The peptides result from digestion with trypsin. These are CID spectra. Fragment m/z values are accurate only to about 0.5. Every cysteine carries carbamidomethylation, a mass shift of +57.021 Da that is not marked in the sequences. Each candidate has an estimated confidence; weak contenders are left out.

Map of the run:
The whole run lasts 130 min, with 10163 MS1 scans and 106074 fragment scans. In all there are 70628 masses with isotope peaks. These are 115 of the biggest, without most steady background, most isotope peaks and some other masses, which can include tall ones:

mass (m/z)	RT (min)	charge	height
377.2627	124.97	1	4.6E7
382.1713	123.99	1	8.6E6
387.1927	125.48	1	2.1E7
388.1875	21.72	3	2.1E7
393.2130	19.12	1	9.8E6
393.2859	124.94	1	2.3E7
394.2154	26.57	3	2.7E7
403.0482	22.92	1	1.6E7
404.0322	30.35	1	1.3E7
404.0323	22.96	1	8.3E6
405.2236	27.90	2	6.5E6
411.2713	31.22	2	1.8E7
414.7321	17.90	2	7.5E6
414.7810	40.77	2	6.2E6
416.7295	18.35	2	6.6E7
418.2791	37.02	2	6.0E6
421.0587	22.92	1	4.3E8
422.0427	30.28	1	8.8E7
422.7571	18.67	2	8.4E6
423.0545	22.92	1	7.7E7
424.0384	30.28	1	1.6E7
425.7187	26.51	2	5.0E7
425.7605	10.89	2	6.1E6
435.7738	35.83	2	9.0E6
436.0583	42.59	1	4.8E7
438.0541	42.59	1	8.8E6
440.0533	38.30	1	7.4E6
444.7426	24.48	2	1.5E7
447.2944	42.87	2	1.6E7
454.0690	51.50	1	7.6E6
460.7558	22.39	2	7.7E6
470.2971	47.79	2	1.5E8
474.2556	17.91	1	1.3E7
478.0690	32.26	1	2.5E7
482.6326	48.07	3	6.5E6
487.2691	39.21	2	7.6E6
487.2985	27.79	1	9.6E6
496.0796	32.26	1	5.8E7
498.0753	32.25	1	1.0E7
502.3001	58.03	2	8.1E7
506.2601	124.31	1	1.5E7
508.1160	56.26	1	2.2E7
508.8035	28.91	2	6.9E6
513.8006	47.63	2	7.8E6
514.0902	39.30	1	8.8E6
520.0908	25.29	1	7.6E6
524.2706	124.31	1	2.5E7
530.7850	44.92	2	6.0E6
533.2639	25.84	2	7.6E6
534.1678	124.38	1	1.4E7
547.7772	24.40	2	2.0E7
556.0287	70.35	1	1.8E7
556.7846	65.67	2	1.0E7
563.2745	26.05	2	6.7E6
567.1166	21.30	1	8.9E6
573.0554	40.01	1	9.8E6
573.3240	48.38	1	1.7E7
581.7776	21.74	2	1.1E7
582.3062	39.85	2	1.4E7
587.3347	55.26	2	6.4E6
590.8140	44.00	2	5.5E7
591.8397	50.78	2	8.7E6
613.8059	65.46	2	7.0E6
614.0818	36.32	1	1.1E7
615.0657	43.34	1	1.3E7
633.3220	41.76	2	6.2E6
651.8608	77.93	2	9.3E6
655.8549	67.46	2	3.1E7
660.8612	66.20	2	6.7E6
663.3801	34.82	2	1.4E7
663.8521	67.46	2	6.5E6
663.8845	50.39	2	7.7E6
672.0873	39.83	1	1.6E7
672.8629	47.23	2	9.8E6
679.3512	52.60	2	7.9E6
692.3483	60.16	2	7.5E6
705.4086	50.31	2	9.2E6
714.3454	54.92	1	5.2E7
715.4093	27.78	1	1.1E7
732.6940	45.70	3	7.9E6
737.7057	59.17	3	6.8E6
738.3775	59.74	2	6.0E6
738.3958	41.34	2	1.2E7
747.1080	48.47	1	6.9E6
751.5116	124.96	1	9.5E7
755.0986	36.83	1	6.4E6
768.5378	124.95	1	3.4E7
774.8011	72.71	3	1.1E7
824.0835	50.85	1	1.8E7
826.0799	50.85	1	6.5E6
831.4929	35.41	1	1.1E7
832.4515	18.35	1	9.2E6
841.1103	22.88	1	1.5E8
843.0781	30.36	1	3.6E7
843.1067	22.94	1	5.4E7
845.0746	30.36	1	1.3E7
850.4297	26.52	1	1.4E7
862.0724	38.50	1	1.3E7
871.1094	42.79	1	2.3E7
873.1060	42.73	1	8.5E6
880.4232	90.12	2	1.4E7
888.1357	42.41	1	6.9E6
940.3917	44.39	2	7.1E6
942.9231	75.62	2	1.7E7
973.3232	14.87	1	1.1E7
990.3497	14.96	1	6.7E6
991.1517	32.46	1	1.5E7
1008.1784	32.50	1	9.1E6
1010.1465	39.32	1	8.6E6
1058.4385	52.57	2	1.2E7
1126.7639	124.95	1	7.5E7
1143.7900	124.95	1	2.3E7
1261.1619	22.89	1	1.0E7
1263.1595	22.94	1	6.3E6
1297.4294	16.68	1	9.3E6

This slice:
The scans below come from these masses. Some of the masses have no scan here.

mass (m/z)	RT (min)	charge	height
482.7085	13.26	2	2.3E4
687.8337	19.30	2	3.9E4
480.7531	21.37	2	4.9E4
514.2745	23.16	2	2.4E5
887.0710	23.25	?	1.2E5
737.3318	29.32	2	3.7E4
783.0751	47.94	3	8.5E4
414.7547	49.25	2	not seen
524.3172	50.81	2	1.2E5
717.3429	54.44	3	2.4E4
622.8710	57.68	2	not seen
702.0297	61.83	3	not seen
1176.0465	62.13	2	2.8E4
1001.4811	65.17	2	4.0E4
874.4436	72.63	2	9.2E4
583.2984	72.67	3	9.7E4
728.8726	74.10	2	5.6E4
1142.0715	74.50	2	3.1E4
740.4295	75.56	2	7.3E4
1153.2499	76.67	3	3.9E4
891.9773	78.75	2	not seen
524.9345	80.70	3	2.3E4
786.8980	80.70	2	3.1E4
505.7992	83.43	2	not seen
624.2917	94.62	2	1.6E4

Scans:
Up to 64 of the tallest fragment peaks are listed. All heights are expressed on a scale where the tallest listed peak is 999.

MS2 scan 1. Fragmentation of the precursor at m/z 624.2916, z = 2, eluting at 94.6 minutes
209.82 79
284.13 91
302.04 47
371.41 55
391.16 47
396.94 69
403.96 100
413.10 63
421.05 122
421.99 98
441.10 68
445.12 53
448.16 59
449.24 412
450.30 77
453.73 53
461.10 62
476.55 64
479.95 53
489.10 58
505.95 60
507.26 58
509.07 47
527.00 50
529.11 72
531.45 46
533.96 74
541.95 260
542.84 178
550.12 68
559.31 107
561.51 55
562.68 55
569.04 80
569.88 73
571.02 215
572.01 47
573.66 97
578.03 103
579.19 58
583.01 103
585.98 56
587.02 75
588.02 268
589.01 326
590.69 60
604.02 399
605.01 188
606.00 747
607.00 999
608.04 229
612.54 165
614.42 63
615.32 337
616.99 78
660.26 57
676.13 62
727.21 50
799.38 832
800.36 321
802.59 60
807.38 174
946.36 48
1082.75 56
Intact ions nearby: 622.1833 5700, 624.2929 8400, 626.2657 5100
Peak identities: {"441.10": "y4+", "588.02": "y5+", "799.38": "y7+", "946.36": "y8+", "302.04": "b3+", "449.24": "b4+", "660.26": "b6+", "807.38": "b7+", "284.13": "b3-H2O+", "421.05": "a4+", "615.32": "parent-H2O++", "450.30": "b4+ 13C", "800.36": "y7+ 13C"}
Shortlist:
* STLFPNFGSMF, probability 0.98

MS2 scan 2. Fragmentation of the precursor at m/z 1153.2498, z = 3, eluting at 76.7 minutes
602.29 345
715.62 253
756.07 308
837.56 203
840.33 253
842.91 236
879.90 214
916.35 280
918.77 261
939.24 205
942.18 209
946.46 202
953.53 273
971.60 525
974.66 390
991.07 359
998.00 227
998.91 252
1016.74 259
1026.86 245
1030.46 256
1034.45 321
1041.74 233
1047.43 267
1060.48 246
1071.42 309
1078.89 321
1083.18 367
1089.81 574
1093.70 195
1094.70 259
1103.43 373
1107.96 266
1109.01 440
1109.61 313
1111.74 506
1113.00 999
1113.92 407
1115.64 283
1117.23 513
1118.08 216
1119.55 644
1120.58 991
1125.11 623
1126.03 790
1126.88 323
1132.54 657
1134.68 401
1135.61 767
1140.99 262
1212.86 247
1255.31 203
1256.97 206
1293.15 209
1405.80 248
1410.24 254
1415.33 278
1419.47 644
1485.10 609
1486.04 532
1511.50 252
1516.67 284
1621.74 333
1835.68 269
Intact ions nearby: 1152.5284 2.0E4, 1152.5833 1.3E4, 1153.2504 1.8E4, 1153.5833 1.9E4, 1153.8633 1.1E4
Peak identities: nothing assigned
Shortlist: unknown

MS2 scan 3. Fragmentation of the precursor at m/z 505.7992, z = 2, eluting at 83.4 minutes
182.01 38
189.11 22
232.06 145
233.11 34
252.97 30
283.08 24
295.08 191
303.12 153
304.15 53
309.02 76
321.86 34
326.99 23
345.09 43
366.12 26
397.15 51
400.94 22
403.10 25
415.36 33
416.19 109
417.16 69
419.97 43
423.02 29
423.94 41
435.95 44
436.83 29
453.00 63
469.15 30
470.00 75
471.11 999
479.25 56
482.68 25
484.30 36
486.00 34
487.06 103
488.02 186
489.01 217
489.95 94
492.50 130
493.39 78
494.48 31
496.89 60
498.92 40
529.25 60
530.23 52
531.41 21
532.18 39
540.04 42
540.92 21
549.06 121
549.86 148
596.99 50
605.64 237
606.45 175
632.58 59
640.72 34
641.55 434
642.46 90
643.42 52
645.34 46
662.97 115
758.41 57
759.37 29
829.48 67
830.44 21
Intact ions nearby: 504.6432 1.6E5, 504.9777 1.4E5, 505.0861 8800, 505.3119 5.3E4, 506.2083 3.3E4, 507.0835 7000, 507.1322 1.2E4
Peak identities: {"182.01": "y1+", "252.97": "y2+", "366.12": "y3+", "479.25": "y4+", "532.18": "b5+", "645.34": "b6+", "758.41": "b7+", "829.48": "b8+", "759.37": "b7+ 13C", "830.44": "b8+ 13C"}
Shortlist:
* LIAAYLLAY, probability 0.70

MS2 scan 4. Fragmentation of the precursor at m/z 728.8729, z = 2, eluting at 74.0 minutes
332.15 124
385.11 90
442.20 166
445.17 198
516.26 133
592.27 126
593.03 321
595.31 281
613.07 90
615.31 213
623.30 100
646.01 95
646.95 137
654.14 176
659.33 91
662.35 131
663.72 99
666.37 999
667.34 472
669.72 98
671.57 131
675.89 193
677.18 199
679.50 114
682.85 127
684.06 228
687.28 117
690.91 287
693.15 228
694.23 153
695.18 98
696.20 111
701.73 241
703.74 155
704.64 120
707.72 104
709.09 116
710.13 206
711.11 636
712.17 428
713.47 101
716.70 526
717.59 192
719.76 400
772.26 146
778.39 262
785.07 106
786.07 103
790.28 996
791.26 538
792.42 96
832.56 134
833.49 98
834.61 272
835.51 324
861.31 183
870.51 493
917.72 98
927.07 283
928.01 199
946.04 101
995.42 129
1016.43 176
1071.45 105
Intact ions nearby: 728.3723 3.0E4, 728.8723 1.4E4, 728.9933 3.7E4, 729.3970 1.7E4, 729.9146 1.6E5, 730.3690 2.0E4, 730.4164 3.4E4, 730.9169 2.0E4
Peak identities: {"716.70": "y6+", "671.57": "y11++", "870.51": "b7+", "595.31": "b5-NH3+", "385.11": "y3+ or b3+", "719.76": "parent-H2O++", "717.59": "y6+ 13C"}
Shortlist:
* DRLVQEESDIPR, probability 0.20
* VDEPEGYAPIPVIG as its M+1 isotope, probability 0.05
The evidence is split between these peptides.

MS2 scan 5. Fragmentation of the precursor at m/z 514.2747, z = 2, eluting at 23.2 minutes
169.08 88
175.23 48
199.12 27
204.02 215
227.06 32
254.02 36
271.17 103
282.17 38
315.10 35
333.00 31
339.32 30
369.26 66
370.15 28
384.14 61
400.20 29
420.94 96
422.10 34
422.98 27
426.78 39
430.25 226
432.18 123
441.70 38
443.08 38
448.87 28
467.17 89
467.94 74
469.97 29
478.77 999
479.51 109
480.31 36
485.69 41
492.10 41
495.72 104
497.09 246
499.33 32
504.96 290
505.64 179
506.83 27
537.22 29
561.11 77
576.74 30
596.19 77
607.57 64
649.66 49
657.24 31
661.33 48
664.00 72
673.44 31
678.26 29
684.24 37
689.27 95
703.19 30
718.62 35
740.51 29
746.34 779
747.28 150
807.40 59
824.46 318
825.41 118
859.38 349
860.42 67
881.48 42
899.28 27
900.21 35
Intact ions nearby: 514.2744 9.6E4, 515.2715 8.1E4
Peak identities: {"204.02": "y2+", "432.18": "y4+", "689.27": "y6+", "746.34": "y7+", "859.38": "y8+", "430.25": "y8++", "478.77": "y9++", "169.08": "b2+", "282.17": "b3+", "467.17": "b5+", "596.19": "b6+", "824.46": "b8+", "881.48": "b9+", "315.10": "y3-H2O+", "678.26": "b7-NH3+", "807.40": "b8-NH3+", "504.96": "parent-H2O++", "747.28": "y7+ 13C", "825.41": "b8+ 13C", "860.42": "y8+ 13C"}
Shortlist:
* APIGQEVEGK, probability 0.99

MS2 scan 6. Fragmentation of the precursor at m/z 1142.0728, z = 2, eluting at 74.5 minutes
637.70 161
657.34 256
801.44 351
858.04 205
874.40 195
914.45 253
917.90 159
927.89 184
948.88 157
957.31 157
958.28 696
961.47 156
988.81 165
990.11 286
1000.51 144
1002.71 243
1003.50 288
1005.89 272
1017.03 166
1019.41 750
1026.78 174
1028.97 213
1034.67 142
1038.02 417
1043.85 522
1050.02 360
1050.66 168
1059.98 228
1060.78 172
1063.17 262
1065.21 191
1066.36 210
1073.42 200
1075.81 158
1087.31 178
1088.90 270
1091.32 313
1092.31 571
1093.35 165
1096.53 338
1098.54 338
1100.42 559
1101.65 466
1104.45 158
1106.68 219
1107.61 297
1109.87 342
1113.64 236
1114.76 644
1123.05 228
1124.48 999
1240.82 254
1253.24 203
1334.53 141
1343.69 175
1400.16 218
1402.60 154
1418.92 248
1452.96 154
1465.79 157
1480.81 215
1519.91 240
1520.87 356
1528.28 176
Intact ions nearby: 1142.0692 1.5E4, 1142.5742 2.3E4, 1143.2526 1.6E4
Peak identities: {"657.34": "y5+", "801.44": "y7+", "914.45": "y8+", "1114.76": "y10+", "1520.87": "y13+", "1003.50": "y18++", "874.40": "b8-H2O+"}
Shortlist:
* NYANNVSEYNTVIGSLIQQR, probability 0.90

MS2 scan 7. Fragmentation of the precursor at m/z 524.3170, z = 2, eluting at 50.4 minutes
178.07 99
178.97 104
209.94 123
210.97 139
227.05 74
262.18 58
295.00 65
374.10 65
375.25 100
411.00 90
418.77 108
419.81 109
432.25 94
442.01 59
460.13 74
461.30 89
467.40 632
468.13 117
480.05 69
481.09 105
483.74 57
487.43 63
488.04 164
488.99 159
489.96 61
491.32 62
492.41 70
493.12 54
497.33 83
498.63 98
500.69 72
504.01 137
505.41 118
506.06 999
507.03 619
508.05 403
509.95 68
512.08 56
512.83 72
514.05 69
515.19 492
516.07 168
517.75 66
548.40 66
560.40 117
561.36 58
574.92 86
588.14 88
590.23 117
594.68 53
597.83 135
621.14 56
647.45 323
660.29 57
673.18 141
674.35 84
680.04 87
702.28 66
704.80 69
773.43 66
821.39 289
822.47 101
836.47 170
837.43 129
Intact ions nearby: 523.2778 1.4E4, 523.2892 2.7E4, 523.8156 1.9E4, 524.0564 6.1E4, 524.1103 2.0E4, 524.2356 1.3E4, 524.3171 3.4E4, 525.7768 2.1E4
Peak identities: {"432.25": "y4+", "560.40": "y5+", "673.18": "y6+", "836.47": "y7+", "418.77": "y7++", "467.40": "y8++", "210.97": "b2+", "374.10": "b3+", "702.28": "b6+", "773.43": "a7+", "515.19": "parent-H2O++", "561.36": "y5+ 13C"}
Shortlist:
* LPYLQSVVK as its M+1 isotope, probability 0.99

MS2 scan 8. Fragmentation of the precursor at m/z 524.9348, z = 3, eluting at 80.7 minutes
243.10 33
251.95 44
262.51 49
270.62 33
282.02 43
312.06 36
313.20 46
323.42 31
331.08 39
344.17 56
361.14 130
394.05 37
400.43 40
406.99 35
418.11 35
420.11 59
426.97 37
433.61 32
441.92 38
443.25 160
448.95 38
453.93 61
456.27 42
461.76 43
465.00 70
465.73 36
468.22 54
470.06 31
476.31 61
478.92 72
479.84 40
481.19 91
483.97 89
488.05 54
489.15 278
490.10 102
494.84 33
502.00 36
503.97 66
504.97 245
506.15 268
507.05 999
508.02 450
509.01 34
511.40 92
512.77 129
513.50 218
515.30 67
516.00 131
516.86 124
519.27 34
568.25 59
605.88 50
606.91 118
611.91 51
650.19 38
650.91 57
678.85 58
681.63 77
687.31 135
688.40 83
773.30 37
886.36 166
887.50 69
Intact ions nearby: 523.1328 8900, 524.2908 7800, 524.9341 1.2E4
Peak identities: {"361.14": "y3+", "687.31": "y5+", "678.85": "y11++", "331.08": "b3+", "418.11": "b4+", "773.30": "b7+", "886.36": "b8+", "606.91": "b10++", "506.15": "y4-H2O+", "507.05": "y4-NH3+", "512.77": "y8-H2O++", "508.02": "y4-NH3+ 13C", "887.50": "b8+ 13C"}
Shortlist:
* DTNSLLELYYSVR, probability 0.99

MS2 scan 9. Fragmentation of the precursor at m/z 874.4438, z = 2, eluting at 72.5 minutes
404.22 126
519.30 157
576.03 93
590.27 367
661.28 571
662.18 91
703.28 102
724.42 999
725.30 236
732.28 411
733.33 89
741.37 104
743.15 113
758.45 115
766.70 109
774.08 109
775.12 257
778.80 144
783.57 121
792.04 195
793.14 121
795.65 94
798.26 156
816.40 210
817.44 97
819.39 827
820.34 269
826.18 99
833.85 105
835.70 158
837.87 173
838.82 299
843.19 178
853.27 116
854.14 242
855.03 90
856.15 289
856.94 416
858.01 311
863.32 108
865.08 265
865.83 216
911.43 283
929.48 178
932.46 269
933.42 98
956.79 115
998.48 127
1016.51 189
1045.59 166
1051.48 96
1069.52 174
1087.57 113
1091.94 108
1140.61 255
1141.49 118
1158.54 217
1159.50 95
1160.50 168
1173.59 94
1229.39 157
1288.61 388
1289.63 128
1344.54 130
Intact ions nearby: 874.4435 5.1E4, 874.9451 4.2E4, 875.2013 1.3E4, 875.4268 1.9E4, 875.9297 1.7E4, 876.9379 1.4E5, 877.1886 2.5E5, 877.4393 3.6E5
Peak identities: {"404.22": "y4+", "519.30": "y5+", "590.27": "y6+", "661.28": "y7+", "732.28": "y8+", "819.39": "y9+", "932.46": "y10+", "1045.59": "y11+", "1160.50": "y12+", "1288.61": "y13+", "703.28": "b7+", "816.40": "b8+", "929.48": "b9+", "1016.51": "b10+", "1087.57": "b11+", "1158.54": "b12+", "911.43": "b9-H2O+", "998.48": "b10-H2O+", "1069.52": "b11-H2O+", "1140.61": "b12-H2O+", "662.18": "y7+ 13C", "733.33": "y8+ 13C", "817.44": "b8+ 13C", "820.34": "y9+ 13C", "933.42": "y10+ 13C", "1141.49": "b12-H2O+ 13C", "1159.50": "b12+ 13C", "1289.63": "y13+ 13C"}
Shortlist:
* SATTVQDLLSAAADASAR, probability 0.99

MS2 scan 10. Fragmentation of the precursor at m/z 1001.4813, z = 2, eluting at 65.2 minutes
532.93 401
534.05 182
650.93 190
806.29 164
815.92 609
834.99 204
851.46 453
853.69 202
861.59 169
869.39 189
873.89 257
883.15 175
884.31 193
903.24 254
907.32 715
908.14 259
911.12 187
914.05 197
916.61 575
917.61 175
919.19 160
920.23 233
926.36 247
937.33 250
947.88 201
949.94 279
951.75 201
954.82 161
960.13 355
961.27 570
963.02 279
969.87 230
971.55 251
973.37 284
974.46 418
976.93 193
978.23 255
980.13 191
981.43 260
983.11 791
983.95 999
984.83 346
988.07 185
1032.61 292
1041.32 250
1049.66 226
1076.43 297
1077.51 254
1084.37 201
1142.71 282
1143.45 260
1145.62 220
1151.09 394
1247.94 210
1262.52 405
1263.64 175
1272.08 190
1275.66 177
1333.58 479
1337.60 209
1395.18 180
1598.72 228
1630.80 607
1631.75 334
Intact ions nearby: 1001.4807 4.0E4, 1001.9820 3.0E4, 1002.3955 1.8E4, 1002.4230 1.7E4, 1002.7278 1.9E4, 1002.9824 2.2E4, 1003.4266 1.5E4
Peak identities: {"532.93": "y4+", "961.27": "y8+", "1076.43": "y9+", "1262.52": "y11+", "1333.58": "y12+", "1630.80": "y15+", "815.92": "y15++", "851.46": "y16++", "926.36": "b10+", "1041.32": "b11+", "1598.72": "b16+", "534.05": "y4+ 13C", "1077.51": "y9+ 13C", "1263.64": "y11+ 13C", "1631.75": "y15+ 13C"}
Shortlist:
* TAQAPAEAGEDPAFLEAWK, probability 0.90

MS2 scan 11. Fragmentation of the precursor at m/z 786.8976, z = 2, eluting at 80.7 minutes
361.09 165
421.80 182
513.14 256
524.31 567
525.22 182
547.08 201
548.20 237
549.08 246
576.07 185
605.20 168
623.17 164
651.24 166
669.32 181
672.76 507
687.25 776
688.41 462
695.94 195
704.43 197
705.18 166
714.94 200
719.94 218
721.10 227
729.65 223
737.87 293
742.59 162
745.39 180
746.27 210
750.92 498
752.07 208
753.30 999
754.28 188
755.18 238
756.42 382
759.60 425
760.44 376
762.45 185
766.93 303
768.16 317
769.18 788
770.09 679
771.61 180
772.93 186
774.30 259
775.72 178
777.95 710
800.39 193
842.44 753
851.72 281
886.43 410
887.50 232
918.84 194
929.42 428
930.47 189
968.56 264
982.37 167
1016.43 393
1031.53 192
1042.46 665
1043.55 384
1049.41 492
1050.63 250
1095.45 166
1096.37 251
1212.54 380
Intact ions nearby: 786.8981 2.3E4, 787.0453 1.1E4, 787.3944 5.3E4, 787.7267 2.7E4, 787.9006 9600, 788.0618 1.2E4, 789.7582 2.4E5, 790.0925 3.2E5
Same neutral mass as scan 8, in a different charge state and at about the same time. Shared peaks include that scan's b8+, y3+ and y5+.
Peak identities: {"361.09": "y3+", "524.31": "y4+", "687.25": "y5+", "800.39": "y6+", "929.42": "y7+", "1042.46": "y8+", "886.43": "b8+", "1049.41": "b9+", "1212.54": "b10+", "669.32": "y5-H2O+", "513.14": "b5-H2O+", "755.18": "b7-H2O+", "1031.53": "b9-H2O+", "777.95": "parent-H2O++", "525.22": "y4+ 13C", "887.50": "b8+ 13C", "930.47": "y7+ 13C", "1043.55": "y8+ 13C"}
Shortlist:
* DTNSLLELYYSVR, probability 0.99

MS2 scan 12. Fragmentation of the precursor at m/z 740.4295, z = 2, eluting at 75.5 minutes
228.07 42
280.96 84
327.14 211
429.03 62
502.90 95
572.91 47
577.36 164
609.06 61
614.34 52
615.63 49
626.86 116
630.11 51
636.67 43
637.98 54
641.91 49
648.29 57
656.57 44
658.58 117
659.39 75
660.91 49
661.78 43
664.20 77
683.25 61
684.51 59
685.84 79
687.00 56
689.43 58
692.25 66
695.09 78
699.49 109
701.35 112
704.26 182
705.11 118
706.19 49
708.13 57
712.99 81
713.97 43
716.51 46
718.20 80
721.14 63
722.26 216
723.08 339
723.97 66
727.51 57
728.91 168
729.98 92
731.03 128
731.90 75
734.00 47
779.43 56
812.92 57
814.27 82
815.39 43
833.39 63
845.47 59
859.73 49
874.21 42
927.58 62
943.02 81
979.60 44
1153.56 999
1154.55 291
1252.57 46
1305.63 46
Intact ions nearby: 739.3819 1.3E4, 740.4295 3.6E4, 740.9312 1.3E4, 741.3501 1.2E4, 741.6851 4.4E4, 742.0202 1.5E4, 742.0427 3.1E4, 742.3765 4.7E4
Peak identities: {"630.11": "y5+", "701.35": "y6+", "814.27": "y7+", "927.58": "y8+", "1153.56": "y10+", "577.36": "y10++", "1252.57": "y11+", "626.86": "y11++", "228.07": "b2+", "327.14": "b3+", "779.43": "b7+", "979.60": "b9+", "1305.63": "b12+", "648.29": "b6-H2O+", "833.39": "b8-NH3+", "815.39": "y7+ 13C", "1154.55": "y10+ 13C"}
Shortlist:
* NLVPELLAENLVR, probability 0.99

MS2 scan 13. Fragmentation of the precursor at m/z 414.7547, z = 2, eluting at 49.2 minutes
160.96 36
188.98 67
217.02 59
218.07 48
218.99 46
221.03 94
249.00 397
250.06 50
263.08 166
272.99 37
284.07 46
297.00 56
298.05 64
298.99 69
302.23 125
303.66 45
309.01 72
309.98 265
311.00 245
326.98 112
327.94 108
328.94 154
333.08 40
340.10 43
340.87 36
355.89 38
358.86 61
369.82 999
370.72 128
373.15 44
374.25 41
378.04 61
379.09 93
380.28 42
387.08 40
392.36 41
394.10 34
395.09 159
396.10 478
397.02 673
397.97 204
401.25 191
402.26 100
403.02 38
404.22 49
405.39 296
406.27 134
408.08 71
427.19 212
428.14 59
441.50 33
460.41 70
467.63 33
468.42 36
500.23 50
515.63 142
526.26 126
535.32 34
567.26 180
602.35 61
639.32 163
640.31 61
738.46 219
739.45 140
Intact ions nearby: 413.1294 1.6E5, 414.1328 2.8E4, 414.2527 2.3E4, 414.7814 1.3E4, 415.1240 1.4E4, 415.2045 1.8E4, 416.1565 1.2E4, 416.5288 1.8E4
Peak identities: {"302.23": "y3+", "401.25": "y4+", "500.23": "y5+", "427.19": "b6+", "526.26": "b7+", "639.32": "b8+", "738.46": "b9+", "405.39": "parent-H2O++", "428.14": "b6+ 13C", "640.31": "b8+ 13C"}
Shortlist:
* AAGGAVVLVA as its M+1 isotope, probability 0.99

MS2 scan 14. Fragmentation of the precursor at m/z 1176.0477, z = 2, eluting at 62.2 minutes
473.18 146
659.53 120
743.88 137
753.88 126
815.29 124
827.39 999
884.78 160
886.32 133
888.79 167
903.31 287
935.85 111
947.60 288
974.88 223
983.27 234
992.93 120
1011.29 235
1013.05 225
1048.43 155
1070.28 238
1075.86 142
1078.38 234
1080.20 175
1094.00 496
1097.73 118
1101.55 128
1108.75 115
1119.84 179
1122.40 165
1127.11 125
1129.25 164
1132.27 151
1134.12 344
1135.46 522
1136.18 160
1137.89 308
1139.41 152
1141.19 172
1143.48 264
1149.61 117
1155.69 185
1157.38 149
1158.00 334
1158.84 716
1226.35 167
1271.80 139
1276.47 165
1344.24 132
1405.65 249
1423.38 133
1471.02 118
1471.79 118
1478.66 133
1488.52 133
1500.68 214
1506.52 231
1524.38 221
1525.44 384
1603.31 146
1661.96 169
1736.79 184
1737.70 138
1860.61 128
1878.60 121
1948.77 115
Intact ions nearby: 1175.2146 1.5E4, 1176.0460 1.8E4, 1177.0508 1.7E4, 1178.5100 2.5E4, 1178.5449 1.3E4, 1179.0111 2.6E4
Peak identities: {"473.18": "y4+", "659.53": "y6+", "827.39": "y8+", "1948.77": "y18+", "974.88": "y18++", "903.31": "b9+", "1276.47": "b12+", "1423.38": "b13+", "1524.38": "b14+", "1878.60": "b18+", "815.29": "b8-NH3+", "886.32": "b9-NH3+", "1129.25": "b11-H2O+", "1506.52": "b14-H2O+", "1860.61": "b18-H2O+"}
Shortlist:
* SDEAAETQAEDEFTPASVIVNK, probability 0.90

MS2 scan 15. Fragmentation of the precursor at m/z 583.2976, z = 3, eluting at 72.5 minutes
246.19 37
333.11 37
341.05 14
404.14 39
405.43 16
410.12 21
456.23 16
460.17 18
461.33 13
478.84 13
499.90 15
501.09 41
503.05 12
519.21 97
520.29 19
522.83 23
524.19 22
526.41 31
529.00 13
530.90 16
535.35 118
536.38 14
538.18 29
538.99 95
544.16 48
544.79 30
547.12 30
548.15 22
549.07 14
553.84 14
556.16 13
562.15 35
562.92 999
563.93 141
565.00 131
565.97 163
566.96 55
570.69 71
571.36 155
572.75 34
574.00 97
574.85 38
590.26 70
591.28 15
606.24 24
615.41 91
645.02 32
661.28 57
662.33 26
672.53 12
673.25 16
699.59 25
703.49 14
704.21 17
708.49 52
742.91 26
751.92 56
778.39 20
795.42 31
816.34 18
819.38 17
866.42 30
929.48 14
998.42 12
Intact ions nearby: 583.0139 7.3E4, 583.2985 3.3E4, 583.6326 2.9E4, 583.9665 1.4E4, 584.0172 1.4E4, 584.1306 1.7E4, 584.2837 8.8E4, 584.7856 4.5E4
The same neutral mass as scan 9, in a different charge state and at about the same time. Recurring here: scan 9's b9+, y4+, y5+, y6+, y7+ and y9+.
Peak identities: {"246.19": "y2+", "333.11": "y3+", "404.14": "y4+", "519.21": "y5+", "590.26": "y6+", "661.28": "y7+", "819.38": "y9+", "410.12": "y9++", "645.02": "y13++", "795.42": "y16++", "929.48": "b9+", "544.16": "b11++", "615.41": "b13++", "708.49": "b15++", "751.92": "b16++", "535.35": "b11-H2O++", "606.24": "b13-H2O++", "742.91": "b16-H2O++", "520.29": "y5+ 13C", "591.28": "y6+ 13C", "662.33": "y7+ 13C"}
Shortlist:
* SATTVQDLLSAAADASAR, probability 0.99

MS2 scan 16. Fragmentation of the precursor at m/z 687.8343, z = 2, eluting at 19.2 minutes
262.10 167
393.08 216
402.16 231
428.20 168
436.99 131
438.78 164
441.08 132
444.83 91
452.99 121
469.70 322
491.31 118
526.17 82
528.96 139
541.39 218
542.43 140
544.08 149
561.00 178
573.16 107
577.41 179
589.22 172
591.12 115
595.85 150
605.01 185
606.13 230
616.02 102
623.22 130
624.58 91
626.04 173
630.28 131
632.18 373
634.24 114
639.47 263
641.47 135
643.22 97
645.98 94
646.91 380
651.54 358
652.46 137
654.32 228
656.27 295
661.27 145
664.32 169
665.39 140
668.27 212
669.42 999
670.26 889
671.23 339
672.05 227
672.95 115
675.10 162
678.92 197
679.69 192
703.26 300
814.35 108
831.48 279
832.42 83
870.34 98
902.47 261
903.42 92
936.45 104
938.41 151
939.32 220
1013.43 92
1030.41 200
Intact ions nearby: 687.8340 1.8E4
Peak identities: {"561.00": "y6+", "632.18": "y7+", "703.26": "y8+", "831.48": "y9+", "902.47": "y10+", "1030.41": "y11+", "544.08": "b6+", "814.35": "b9+", "526.17": "b6-H2O+", "1013.43": "b11+ or y11-NH3+", "678.92": "parent-H2O++", "832.42": "y9+ 13C", "903.42": "y10+ 13C"}
Shortlist:
* ASDAQAQAAQASAGK, probability 0.99

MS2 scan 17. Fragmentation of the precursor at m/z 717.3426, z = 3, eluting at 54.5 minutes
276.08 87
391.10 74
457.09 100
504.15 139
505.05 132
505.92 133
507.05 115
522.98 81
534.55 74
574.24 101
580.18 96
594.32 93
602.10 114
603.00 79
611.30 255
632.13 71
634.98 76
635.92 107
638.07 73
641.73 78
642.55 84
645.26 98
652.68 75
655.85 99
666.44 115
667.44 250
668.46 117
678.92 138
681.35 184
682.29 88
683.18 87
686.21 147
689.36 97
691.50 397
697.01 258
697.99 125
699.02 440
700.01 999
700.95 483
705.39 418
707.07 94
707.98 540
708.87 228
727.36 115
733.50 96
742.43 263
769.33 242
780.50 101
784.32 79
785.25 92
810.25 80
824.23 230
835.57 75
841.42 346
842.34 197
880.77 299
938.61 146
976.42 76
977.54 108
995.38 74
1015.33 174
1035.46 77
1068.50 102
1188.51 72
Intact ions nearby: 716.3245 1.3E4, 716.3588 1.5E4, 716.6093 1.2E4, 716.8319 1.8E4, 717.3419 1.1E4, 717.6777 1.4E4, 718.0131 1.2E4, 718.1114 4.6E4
Peak identities: {"276.08": "y2+", "391.10": "y3+", "504.15": "y4+", "667.44": "y5+", "780.50": "y6+", "1068.50": "y8+", "534.55": "y8++", "691.50": "y11++", "769.33": "b7+", "995.38": "b9+", "686.21": "b12++", "742.43": "b13++", "824.23": "b14++", "880.77": "b15++", "580.18": "b5-NH3+", "681.35": "b6-NH3+", "733.50": "b13-H2O++", "668.46": "y5+ 13C", "682.29": "b6-NH3+ 13C"}
Shortlist:
* DRPDLTAPESCQLYLDTR, probability 0.99

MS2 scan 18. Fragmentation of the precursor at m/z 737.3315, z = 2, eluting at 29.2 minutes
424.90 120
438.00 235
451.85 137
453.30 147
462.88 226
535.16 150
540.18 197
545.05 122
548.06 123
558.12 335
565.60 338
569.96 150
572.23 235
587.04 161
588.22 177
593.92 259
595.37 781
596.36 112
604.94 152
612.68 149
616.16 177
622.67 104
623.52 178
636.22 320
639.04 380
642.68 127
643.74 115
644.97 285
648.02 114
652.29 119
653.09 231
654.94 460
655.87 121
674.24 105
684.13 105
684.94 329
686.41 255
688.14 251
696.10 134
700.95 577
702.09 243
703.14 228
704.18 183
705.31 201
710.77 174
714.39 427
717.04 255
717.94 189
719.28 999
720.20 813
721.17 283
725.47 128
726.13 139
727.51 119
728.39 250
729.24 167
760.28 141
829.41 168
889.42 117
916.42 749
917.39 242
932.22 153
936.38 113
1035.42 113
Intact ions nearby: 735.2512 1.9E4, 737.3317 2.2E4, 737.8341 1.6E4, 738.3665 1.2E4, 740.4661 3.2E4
Peak identities: {"714.39": "y6+", "829.41": "y7+", "916.42": "y8+", "565.60": "y11++", "558.12": "b7+", "760.28": "b9+", "540.18": "b7-H2O+", "728.39": "parent-H2O++", "917.39": "y8+ 13C"}
Shortlist:
* DGGDGGVSDPNQSIR, probability 0.90

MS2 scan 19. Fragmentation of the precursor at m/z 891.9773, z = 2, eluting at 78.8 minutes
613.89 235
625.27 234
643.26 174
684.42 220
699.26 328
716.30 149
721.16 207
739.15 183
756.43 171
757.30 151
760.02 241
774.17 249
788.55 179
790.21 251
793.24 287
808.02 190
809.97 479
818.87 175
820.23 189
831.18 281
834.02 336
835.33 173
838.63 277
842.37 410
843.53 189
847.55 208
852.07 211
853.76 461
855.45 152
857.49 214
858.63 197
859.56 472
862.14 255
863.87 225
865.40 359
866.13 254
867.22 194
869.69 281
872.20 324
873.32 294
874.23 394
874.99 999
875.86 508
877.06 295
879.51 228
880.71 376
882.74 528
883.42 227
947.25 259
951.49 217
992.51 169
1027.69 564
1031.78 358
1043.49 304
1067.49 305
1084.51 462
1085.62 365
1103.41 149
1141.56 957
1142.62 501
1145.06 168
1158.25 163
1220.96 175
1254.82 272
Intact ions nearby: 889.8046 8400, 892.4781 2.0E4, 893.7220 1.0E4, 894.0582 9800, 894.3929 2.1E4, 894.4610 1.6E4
Peak identities: {"643.26": "y6+", "1027.69": "y9+", "1084.51": "y10+", "1141.56": "y11+", "1254.82": "y12+", "684.42": "y13++", "699.26": "b7+", "756.43": "b8+", "835.33": "b9-H2O+", "625.27": "b6-NH3+ or y6-H2O+", "882.74": "parent-H2O++", "1085.62": "y10+ 13C", "1142.62": "y11+ 13C"}
Shortlist:
* DSVNLLGGPTWAVQLGR, probability 0.99

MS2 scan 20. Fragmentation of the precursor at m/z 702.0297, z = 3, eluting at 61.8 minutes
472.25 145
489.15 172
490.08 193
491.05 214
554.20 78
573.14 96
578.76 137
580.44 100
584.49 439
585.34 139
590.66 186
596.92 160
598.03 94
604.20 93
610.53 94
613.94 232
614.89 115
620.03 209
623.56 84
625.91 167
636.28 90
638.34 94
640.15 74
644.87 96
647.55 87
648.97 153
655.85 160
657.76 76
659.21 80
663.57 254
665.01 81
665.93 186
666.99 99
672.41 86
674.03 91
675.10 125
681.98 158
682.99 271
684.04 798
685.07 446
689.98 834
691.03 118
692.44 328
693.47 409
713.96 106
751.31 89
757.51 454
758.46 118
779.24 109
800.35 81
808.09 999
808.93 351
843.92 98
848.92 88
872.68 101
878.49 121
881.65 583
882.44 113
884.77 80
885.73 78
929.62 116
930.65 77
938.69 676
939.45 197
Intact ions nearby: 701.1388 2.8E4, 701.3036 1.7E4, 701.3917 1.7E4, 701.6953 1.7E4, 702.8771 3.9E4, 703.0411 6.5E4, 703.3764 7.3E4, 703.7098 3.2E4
Peak identities: {"613.94": "y11++", "713.96": "y13++", "757.51": "y14++", "808.09": "y15++", "881.65": "y16++", "938.69": "y17++", "489.15": "b5+", "659.21": "b7-H2O+", "929.62": "b18++ or y17-H2O++"}
Shortlist:
* GGINFTSTVANTHLDLDTVK as its M+1 isotope, probability 0.99

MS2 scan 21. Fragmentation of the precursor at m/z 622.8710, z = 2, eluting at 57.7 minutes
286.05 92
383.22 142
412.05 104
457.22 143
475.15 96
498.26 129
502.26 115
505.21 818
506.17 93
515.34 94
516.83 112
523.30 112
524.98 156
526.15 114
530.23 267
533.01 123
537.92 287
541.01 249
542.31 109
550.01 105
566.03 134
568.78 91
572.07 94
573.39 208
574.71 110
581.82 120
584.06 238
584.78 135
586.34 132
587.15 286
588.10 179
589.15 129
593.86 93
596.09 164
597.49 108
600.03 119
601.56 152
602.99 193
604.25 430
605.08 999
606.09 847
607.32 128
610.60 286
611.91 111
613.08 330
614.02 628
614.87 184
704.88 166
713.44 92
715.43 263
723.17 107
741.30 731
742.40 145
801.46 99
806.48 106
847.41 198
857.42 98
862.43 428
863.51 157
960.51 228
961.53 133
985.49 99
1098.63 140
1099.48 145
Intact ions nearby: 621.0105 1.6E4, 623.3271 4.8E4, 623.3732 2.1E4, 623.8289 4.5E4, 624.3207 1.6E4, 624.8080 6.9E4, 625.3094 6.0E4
Peak identities: {"502.26": "y4+", "715.43": "y7+", "862.43": "y8+", "537.92": "y10++", "383.22": "b4+", "530.23": "b5+", "857.42": "b9+", "985.49": "b10+", "1098.63": "b11+", "614.02": "parent-H2O++", "863.51": "y8+ 13C"}
Shortlist:
* AVLVFGGVNQLK, probability 0.99

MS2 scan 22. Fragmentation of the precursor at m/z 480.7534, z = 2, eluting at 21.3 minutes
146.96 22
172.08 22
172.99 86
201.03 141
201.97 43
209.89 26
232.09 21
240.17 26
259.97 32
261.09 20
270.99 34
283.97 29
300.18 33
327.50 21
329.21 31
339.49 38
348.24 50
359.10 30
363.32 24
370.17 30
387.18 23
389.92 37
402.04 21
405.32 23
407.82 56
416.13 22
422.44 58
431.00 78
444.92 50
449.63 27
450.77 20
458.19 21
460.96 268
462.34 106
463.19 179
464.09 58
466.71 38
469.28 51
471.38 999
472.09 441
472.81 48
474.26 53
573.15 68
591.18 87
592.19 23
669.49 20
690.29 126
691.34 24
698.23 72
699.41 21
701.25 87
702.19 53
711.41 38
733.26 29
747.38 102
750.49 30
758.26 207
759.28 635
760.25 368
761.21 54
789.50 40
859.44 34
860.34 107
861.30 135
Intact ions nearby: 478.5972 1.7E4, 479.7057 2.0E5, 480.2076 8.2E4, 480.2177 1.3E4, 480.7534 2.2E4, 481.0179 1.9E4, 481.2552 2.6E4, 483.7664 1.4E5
Peak identities: {"146.96": "y1+", "363.32": "y3+", "462.34": "y4+", "591.18": "y5+", "690.29": "y6+", "789.50": "y7+", "172.08": "b2+", "270.99": "b3+", "370.17": "b4+", "573.15": "y5-H2O+", "471.38": "parent-H2O++", "592.19": "y5+ 13C", "691.34": "y6+ 13C"}
Shortlist:
* GNVVEVSEK, probability 0.65

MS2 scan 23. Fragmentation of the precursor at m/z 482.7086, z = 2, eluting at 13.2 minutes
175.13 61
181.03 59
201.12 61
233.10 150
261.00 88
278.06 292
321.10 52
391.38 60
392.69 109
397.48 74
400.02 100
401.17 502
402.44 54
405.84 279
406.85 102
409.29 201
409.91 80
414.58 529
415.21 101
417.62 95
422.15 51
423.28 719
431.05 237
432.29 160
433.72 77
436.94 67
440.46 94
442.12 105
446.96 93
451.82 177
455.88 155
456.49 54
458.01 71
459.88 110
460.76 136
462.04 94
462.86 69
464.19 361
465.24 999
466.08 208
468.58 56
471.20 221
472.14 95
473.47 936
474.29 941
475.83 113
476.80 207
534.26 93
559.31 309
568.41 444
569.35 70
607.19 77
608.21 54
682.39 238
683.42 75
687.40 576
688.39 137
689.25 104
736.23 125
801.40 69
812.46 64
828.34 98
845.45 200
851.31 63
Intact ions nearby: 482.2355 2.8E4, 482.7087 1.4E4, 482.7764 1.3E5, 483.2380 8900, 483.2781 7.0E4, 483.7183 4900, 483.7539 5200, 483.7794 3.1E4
Peak identities: {"391.38": "y3+", "607.19": "y5+", "736.23": "y6+", "851.31": "y7+", "201.12": "a2+", "473.47": "parent-H2O++"}
Shortlist:
* LDESEDEK, probability 0.40
* LDDSEEEK, probability 0.40
The evidence is split between these peptides.

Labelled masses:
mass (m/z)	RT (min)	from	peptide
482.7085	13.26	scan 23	LDESEDEK (only a guess)
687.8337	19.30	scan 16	ASDAQAQAAQASAGK
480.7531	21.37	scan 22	GNVVEVSEK (uncertain)
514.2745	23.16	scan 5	APIGQEVEGK
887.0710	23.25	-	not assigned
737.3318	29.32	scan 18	DGGDGGVSDPNQSIR
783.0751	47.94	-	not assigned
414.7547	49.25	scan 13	AAGGAVVLVA as its M+1 isotope
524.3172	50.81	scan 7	LPYLQSVVK as its M+1 isotope
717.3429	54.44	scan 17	DRPDLTAPESCQLYLDTR
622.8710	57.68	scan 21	AVLVFGGVNQLK
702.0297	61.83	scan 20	GGINFTSTVANTHLDLDTVK as its M+1 isotope
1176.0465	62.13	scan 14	SDEAAETQAEDEFTPASVIVNK
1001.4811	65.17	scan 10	TAQAPAEAGEDPAFLEAWK
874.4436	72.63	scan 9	SATTVQDLLSAAADASAR
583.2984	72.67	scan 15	SATTVQDLLSAAADASAR
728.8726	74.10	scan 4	DRLVQEESDIPR (only a guess)
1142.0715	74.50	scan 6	NYANNVSEYNTVIGSLIQQR
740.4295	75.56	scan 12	NLVPELLAENLVR
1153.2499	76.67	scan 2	not assigned
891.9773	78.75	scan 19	DSVNLLGGPTWAVQLGR
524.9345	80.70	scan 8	DTNSLLELYYSVR
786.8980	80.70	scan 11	DTNSLLELYYSVR
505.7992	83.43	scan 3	LIAAYLLAY (uncertain)
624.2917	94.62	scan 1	STLFPNFGSMF